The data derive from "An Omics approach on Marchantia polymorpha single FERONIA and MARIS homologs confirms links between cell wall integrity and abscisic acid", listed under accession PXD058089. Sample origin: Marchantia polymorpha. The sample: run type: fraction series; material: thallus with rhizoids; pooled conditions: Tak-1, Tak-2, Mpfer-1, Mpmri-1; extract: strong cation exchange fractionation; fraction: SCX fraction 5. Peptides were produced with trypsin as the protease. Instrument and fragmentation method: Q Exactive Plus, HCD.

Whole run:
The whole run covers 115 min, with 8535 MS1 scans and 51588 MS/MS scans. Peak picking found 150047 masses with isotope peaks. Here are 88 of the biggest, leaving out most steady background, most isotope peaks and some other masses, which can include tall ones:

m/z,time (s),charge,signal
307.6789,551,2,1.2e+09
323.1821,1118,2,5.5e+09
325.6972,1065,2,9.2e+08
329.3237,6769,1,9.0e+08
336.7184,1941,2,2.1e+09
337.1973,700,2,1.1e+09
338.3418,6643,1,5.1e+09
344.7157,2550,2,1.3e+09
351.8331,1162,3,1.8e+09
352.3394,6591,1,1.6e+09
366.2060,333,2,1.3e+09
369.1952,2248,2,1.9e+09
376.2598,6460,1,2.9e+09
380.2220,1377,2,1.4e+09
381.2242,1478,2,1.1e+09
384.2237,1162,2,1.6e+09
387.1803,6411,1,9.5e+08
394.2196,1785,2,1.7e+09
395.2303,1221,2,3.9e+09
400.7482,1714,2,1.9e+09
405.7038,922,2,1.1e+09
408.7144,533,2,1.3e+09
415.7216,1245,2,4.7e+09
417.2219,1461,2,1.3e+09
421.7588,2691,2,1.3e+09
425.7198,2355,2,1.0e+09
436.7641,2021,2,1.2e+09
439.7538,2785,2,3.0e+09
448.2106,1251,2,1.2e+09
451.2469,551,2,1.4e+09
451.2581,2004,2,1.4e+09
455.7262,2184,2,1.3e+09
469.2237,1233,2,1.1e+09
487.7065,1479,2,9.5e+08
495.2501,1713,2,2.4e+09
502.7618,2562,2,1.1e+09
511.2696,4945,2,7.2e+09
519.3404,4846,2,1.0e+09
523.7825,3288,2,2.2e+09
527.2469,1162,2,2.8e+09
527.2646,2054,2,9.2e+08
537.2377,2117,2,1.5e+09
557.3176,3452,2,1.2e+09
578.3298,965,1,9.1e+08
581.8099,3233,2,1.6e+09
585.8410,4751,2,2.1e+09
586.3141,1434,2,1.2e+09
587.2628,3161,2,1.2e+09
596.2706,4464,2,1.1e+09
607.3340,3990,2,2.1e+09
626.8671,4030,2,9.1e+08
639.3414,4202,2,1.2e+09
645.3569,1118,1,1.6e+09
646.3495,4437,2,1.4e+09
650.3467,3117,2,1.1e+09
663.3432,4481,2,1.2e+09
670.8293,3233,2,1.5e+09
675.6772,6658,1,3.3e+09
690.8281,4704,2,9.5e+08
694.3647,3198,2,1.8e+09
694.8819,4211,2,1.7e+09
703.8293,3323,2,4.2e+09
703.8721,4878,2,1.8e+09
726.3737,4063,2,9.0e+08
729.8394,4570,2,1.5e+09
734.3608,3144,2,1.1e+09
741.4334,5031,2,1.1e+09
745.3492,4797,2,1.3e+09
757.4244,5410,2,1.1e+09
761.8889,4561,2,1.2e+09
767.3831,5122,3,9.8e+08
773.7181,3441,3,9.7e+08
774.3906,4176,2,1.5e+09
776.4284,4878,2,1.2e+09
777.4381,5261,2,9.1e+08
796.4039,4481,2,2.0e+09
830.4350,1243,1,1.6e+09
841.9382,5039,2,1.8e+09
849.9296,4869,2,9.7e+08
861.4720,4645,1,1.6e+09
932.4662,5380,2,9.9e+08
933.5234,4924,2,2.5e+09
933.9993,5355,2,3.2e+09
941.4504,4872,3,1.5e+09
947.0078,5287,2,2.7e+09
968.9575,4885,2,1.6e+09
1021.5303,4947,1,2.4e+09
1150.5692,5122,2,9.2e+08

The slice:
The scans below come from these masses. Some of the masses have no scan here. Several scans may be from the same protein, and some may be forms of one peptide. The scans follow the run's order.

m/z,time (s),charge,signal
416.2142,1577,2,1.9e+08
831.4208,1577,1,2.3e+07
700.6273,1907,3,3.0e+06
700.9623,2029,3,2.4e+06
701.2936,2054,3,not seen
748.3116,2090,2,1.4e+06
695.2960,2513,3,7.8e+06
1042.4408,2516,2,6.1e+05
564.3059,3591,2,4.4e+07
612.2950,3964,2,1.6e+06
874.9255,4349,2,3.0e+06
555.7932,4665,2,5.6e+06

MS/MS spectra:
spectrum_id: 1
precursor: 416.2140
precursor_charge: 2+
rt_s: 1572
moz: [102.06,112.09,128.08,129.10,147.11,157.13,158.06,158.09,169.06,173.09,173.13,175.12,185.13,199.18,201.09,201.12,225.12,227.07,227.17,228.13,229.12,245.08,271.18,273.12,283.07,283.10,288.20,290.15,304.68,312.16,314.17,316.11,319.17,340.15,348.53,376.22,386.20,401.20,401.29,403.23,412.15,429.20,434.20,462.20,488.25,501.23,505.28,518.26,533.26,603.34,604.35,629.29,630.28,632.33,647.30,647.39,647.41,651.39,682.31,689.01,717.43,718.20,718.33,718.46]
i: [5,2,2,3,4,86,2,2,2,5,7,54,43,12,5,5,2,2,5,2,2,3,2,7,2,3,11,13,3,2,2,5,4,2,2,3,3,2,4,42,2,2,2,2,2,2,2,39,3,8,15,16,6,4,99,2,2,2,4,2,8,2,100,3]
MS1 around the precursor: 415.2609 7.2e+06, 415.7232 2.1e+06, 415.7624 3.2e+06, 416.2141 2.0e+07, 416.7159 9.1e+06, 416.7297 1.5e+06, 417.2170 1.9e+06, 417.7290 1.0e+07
ID: LAEDIDR
Confidence in the match: 99%
Annotated peaks:
175.12,y1
290.15,y2
403.23,y3
518.26,y4
647.30,y5
718.33,y6
185.13,b2
314.17,b3
429.20,b4
158.09,y1-NH3
273.12,y2-NH3
386.20,y3-NH3
501.23,y4-NH3
629.29,y5-H2O
157.13,a2
401.20,a4
173.09,int. AE-CO
201.09,int. AE
201.12,int. DI-CO
227.07,int. ED-H2O
229.12,int. DI
245.08,int. ED
316.11,int. AED
102.06,Imm-E
112.09,Imm-R-NH3

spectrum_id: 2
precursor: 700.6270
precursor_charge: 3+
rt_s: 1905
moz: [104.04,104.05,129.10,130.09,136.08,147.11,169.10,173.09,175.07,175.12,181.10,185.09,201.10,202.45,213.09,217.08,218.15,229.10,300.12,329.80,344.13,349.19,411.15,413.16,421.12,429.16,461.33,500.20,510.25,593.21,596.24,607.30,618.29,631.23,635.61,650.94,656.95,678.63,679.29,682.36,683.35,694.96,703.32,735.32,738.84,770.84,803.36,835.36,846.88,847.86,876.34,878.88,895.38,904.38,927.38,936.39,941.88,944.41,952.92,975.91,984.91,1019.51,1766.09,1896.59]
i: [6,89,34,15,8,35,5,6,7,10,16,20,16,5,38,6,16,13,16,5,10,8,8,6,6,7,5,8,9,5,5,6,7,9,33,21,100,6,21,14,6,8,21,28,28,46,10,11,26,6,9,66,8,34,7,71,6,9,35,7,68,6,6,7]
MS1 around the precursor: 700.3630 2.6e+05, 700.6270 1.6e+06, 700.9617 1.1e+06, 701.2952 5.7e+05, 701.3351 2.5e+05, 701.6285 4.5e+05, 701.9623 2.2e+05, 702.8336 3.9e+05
ID: MPDSEASM[+15.9949]TDQQREEMAK
Confidence in the match: 99%
Annotated peaks:
147.11,y1
218.15,y2
349.19,y3
510.25,y8++
618.29,y10++
735.32,y12++
770.84,y13++
835.36,y14++
878.88,y15++
936.39,y16++
984.91,y17++
656.95,y17+++
229.10,b2
344.13,b3
631.23,b6
876.34,b15++
129.10,y1-H2O
130.09,y1-NH3
703.32,y12-CH4SO++
738.84,y13-CH4SO++
803.36,y14-CH4SO++
846.88,y15-CH4SO++
927.38,y16-H2O++
975.91,y17-H2O++
201.10,a2
679.29,prec-CH4SO+++
694.96,prec-NH3+++
185.09,int. PD-CO
213.09,int. PD
217.08,int. SE
300.12,int. PDS
429.16,int. PDSE
500.20,int. PDSEA
104.05,Imm-M

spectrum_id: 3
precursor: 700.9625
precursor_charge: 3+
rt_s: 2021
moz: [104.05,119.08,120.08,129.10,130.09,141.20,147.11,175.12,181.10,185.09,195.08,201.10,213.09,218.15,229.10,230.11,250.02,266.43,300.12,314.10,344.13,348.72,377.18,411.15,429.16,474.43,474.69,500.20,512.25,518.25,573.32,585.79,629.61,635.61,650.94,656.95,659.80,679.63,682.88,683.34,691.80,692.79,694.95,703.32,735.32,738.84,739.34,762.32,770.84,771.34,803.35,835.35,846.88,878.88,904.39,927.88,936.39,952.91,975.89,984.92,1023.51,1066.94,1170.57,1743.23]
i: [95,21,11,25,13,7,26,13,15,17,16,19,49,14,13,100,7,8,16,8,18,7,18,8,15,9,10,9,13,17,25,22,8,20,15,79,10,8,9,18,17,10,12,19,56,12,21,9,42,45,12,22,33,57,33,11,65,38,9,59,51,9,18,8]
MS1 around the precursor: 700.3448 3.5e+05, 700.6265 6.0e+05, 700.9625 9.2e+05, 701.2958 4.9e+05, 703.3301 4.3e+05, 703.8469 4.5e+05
ID: MPDSEASMTDQQREEM[+15.9949]AK with an M+1 precursor
Confidence in the match: 70%
Alternatives: MPDSEASM[+15.9949]TDQQREEMAK with an M+1 precursor 30%
The site of the modification is ambiguous.
Annotated peaks under the best match:
147.11,y1
218.15,y2
518.25,y8++
691.80,y11++
735.32,y12++
770.84,y13++
835.35,y14++
878.88,y15++
936.39,y16++
984.92,y17++
656.95,y17+++
229.10,b2
344.13,b3
129.10,y1-H2O
130.09,y1-NH3
703.32,y12-CH4SO++
738.84,y13-CH4SO++
762.32,y13-NH3++
846.88,y15-CH4SO++
904.39,y16-CH4SO++
927.88,y16-NH3++
201.10,a2
694.95,prec-NH3+++
300.12,int. PDS
429.16,int. PDSE
500.20,int. PDSEA
104.05,Imm-M
739.34,y13-CH4SO++ 13C
771.34,y13++ 13C

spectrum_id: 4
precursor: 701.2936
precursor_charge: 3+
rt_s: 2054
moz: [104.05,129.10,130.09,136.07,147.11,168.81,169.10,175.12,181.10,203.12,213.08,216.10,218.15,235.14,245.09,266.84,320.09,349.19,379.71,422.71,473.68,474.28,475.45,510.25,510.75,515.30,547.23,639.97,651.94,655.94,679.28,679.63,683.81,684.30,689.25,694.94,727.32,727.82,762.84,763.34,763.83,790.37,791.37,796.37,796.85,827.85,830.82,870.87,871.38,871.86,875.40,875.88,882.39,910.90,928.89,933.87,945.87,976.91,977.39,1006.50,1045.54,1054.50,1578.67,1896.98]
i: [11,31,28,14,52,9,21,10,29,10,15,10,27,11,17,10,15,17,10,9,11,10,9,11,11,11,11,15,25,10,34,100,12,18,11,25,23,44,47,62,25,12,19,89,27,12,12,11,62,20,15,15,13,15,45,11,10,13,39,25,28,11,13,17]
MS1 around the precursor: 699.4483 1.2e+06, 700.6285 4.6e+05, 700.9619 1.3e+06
ID: M[+15.9949]PDSEASMTDQQREEMAK with an M+2 precursor
Confidence in the match: 70%
Alternatives: M[+15.9949]PDSEASMTDQ[+0.9840]QREEMAK with an M+1 precursor 15%; M[+15.9949]PDSEASMTDQQ[+0.9840]REEMAK with an M+1 precursor 10%
Either deamidation, or the instrument picked a heavier isotope.
Annotated peaks under the best match:
147.11,y1
218.15,y2
349.19,y3
510.25,y8++
683.81,y11++
727.32,y12++
762.84,y13++
870.87,y15++
976.91,y17++
245.09,b2
977.39,b17++
129.10,y1-H2O
130.09,y1-NH3
181.10,b2-CH4SO
694.94,prec-NH3+++
104.05,Imm-M
510.75,y8++ 13C
727.82,y12++ 13C
763.34,y13++ 13C

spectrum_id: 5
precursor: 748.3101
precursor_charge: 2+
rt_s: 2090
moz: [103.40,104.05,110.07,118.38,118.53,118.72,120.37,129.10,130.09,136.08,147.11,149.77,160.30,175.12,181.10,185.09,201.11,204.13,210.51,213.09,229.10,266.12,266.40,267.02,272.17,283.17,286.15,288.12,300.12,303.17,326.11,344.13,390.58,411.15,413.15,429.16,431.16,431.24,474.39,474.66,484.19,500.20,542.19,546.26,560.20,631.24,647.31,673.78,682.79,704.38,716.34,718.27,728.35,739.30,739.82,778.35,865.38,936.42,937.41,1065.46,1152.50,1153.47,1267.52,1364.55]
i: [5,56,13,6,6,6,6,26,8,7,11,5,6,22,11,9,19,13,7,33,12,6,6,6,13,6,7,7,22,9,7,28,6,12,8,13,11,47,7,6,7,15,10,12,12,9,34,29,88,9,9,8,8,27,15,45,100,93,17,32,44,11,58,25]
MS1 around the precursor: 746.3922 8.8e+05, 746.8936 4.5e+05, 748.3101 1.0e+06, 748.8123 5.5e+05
Against scan 2, the neutral mass is about 604.25 Da lighter. Recurring here: scan 2's b2, b3 and b6. Moved by the same mass, divided by the ion's charge: that scan's y17++ to 682.79 (y12++ here).
ID: MPDSEASMTDQQR
Confidence in the match: 99%
Annotated peaks:
175.12,y1
303.17,y2
431.24,y3
546.26,y4
647.31,y5
778.35,y6
865.38,y7
936.42,y8
1065.46,y9
1152.50,y10
1267.52,y11
682.79,y12++
229.10,b2
344.13,b3
431.16,b4
560.20,b5
631.24,b6
718.27,b7
286.15,y2-NH3
673.78,y12-H2O++
326.11,b3-H2O
413.15,b4-H2O
542.19,b5-H2O
201.11,a2
739.30,prec-H2O++
185.09,int. PD-CO
213.09,int. PD
288.12,int. SEA
300.12,int. PDS
429.16,int. PDSE
500.20,int. PDSEA
104.05,Imm-M

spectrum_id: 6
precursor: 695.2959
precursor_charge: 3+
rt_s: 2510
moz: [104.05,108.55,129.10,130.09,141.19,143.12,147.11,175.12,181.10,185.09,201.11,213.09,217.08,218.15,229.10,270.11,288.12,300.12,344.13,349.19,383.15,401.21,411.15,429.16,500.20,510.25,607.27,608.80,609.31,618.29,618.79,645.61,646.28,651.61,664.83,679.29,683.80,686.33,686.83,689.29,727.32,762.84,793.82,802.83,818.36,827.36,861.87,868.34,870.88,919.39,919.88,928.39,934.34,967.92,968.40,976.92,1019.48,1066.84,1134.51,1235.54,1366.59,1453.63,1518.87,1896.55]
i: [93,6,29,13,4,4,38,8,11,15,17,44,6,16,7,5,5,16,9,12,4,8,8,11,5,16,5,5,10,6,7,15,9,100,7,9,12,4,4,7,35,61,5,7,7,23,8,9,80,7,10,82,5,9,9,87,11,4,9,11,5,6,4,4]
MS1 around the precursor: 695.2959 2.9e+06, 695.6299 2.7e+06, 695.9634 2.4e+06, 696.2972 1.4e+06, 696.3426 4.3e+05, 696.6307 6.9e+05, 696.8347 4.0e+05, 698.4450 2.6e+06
Relative to scan 2, this peptide measures about 15.99 Da lighter. Recurring here: that scan's b2, b3, y1, y2, y3, y8++ and y10++. Moved by the same mass, divided by the ion's charge: that scan's b15++ to 868.34, y12++ to 727.32, y13++ to 762.84, y14++ to 827.36, y15++ to 870.88.
ID: MPDSEASMTDQQREEMAK
Confidence in the match: 99%
Annotated peaks:
147.11,y1
218.15,y2
349.19,y3
607.27,y5
1019.48,y8
510.25,y8++
1134.51,y9
618.29,y10++
1366.59,y11
683.80,y11++
1453.63,y12
727.32,y12++
762.84,y13++
827.36,y14++
870.88,y15++
928.39,y16++
976.92,y17++
651.61,y17+++
229.10,b2
344.13,b3
868.34,b15++
129.10,y1-H2O
130.09,y1-NH3
818.36,y14-H2O++
861.87,y15-H2O++
919.39,y16-H2O++
919.88,y16-NH3++
967.92,y17-H2O++
968.40,y17-NH3++
201.11,a2
689.29,prec-H2O+++
185.09,int. PD-CO
213.09,int. PD
217.08,int. SE
270.11,int. SEA-H2O
288.12,int. SEA
300.12,int. PDS
429.16,int. PDSE
500.20,int. PDSEA
104.05,Imm-M
618.79,y10++ 13C

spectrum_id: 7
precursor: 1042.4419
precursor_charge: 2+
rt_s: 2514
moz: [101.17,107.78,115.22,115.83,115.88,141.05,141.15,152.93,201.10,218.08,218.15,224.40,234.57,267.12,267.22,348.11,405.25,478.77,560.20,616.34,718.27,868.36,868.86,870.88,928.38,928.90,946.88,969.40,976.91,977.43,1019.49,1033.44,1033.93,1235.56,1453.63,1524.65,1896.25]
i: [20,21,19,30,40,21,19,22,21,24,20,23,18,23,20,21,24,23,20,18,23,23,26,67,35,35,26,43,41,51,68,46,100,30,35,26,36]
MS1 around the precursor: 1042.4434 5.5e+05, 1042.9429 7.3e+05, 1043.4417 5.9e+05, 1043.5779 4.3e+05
Same neutral mass as scan 6, at another charge and at about the same time. Shared peaks include that scan's b15++, y2, y8, y12, y15++, y16++ and y17++.
ID: MPDSEASMTDQQREEMAK
Confidence in the match: 99%
Annotated peaks:
218.15,y2
1019.49,y8
1235.56,y10
1453.63,y12
1524.65,y13
870.88,y15++
928.38,y16++
976.91,y17++
560.20,b5
718.27,b7
868.36,b15++
969.40,b17++
201.10,a2
1033.44,prec-H2O++
1033.93,prec-NH3++
868.86,b15++ 13C

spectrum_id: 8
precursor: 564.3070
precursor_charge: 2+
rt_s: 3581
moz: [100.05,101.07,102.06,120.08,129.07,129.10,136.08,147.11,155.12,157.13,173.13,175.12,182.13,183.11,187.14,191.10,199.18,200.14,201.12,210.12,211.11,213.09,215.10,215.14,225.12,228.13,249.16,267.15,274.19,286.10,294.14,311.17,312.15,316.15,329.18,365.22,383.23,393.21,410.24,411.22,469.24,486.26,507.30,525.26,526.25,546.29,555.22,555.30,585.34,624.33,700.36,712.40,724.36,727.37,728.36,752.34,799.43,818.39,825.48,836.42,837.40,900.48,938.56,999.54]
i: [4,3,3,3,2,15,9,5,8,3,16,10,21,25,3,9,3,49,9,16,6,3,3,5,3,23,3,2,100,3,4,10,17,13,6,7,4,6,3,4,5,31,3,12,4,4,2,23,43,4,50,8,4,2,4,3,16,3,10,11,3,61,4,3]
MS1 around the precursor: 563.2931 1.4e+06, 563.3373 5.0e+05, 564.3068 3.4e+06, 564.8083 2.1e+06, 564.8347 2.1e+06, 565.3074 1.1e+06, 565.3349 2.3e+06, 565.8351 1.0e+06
ID: QVTVDVPDVR
Confidence in the match: 99%
Annotated peaks:
175.12,y1
274.19,y2
486.26,y4
585.34,y5
700.36,y6
799.43,y7
900.48,y8
999.54,y9
228.13,b2
329.18,b3
469.24,y4-NH3
210.12,b2-H2O
211.11,b2-NH3
311.17,b3-H2O
312.15,b3-NH3
410.24,b4-H2O
411.22,b4-NH3
525.26,b5-H2O
526.25,b5-NH3
624.33,b6-H2O
836.42,b8-H2O
837.40,b8-NH3
101.07,a1
200.14,a2
555.30,prec-H2O++
173.13,int. VT-CO
183.11,int. VT-H2O
201.12,int. VT
213.09,int. PD
215.10,int. VD
316.15,int. TVD

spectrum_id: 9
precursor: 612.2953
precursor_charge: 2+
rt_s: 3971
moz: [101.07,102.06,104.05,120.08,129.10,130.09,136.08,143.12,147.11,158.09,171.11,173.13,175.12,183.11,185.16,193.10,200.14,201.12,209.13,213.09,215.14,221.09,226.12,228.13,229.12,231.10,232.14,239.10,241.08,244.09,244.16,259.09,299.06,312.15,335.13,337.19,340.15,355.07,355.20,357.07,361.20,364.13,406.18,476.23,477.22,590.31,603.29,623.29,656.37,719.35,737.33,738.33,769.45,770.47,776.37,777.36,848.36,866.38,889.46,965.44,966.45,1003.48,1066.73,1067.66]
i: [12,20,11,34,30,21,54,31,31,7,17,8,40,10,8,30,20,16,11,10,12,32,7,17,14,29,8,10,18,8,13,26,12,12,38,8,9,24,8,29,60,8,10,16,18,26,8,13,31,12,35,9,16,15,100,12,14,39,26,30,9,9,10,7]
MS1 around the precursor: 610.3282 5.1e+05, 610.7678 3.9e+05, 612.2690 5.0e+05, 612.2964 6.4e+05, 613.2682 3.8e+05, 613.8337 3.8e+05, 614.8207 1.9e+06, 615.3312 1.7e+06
ID: GYNIGELAAC[+57.0215]R
Confidence in the match: 99%
Annotated peaks:
175.12,y1
406.18,y3
477.22,y4
590.31,y5
719.35,y6
776.37,y7
889.46,y8
221.09,b2
335.13,b3
158.09,y1-NH3
193.10,a2
603.29,prec-H2O++
102.06,Imm-E
136.08,Imm-Y
Likely interfering peptide: EEVENFDWR, charge 2, m/z 612.27; its peaks: b2 259.09, y2 361.20, y3 476.23, y4 623.29, y5 737.33, y6 866.38

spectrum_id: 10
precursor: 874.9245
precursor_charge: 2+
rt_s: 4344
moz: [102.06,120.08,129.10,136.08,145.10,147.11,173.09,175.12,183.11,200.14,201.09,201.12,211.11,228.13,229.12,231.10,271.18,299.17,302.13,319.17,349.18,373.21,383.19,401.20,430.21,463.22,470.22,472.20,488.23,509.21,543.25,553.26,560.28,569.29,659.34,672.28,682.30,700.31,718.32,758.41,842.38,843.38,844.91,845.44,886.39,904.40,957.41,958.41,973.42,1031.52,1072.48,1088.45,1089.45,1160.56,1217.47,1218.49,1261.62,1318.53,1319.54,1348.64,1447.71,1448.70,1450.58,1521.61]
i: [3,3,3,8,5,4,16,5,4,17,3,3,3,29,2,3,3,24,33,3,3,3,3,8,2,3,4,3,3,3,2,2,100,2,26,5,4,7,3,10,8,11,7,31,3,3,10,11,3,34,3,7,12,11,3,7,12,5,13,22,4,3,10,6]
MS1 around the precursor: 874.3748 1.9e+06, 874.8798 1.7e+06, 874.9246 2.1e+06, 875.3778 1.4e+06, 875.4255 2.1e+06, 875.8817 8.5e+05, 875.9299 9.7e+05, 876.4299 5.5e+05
ID: TAEVSTEWSVVPGSSGR
Confidence in the match: 99%
Annotated peaks:
175.12,y1
319.17,y3
463.22,y5
560.28,y6
659.34,y7
758.41,y8
845.44,y9
1031.52,y10
1160.56,y11
1261.62,y12
1348.64,y13
1447.71,y14
173.09,b2
302.13,b3
401.20,b4
488.23,b5
718.32,b7
904.40,b8
543.25,y6-NH3
383.19,b4-H2O
470.22,b5-H2O
700.31,b7-H2O
886.39,b8-H2O
973.42,b9-H2O
145.10,a2
373.21,a4
201.09,int. AE
201.12,int. EV-CO
211.11,int. EV-H2O
229.12,int. EV
231.10,int. TE
102.06,Imm-E

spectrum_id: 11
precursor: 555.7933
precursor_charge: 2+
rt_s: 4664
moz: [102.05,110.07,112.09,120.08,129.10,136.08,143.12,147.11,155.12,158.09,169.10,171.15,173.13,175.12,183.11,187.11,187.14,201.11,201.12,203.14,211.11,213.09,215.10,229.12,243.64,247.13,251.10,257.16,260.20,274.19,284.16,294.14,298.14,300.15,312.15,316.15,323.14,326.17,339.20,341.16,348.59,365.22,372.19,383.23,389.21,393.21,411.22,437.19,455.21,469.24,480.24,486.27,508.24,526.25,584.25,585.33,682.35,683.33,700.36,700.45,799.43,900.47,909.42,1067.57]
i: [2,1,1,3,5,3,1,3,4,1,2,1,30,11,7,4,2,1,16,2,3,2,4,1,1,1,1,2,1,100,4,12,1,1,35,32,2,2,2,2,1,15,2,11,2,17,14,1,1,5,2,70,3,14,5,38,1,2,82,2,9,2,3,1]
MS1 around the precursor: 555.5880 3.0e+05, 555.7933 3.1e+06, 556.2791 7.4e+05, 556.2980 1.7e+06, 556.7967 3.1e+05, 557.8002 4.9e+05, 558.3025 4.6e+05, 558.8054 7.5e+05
Compared with scan 8, this peptide measures about 17.03 Da lighter. Shared peaks include that scan's y1, y2, y4, y5, y6, y7 and y8. Shifted by that mass: that scan's b2 to 211.11, b3 to 312.15.
ID: [-17.0265]-QVTVDVPDVR
Confidence in the match: 99%
Annotated peaks:
175.12,y1
274.19,y2
389.21,y3
486.27,y4
585.33,y5
700.36,y6
799.43,y7
900.47,y8
211.11,b2
312.15,b3
411.22,b4
526.25,b5
158.09,y1-NH3
257.16,y2-NH3
372.19,y3-NH3
469.24,y4-NH3
682.35,y6-H2O
683.33,y6-NH3
294.14,b3-H2O
393.21,b4-H2O
508.24,b5-H2O
183.11,a2
284.16,a3
383.23,a4
173.13,int. VT-CO
187.11,int. VD-CO
201.12,int. VT
213.09,int. PD
215.10,int. VD
298.14,int. TVD-H2O
316.15,int. TVD
112.09,Imm-R-NH3

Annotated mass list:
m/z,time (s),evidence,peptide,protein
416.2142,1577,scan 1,LAEDIDR,AAA+ ATPase domain-containing protein (A0A176W9Q2)
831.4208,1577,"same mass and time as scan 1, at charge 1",LAEDIDR,AAA+ ATPase domain-containing protein (A0A176W9Q2)
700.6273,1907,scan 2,MPDSEASM[+15.9949]TDQQREEMAK,Uncharacterized protein (A0A2R6X2K1)
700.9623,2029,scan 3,MPDSEASMTDQQREEM[+15.9949]AK with an M+1 precursor (site uncertain),Uncharacterized protein (A0A2R6X2K1)
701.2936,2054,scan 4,M[+15.9949]PDSEASMTDQQREEMAK with an M+2 precursor (uncertain),Uncharacterized protein (A0A2R6X2K1)
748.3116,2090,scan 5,MPDSEASMTDQQR,Uncharacterized protein (A0A2R6X2K1)
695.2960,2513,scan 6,MPDSEASMTDQQREEMAK,Uncharacterized protein (A0A2R6X2K1)
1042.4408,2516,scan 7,MPDSEASMTDQQREEMAK,Uncharacterized protein (A0A2R6X2K1)
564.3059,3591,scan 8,QVTVDVPDVR,AAA+ ATPase domain-containing protein (A0A176W9Q2)
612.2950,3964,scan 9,GYNIGELAAC[+57.0215]R,Uncharacterized protein (A0A2R6X2K1)
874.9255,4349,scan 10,TAEVSTEWSVVPGSSGR,Uncharacterized protein (A0A2R6X2K1)
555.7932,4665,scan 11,[-17.0265]-QVTVDVPDVR,AAA+ ATPase domain-containing protein (A0A176W9Q2)

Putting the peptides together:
- Scans 1, 8 and 11: 2 peptides of AAA+ ATPase domain-containing protein (AXG93_2090s1200, A0A176W9Q2). These scans cover residues 402-411 and 626-632 of its 698 residues.
- Scans 2, 3, 4, 5, 6, 7, 9 and 10: 4 peptides of Uncharacterized protein (MARPO_0040s0008, A0A2R6X2K1). These scans cover residues 262-279, 447-463 and 720-730 of its 813 residues.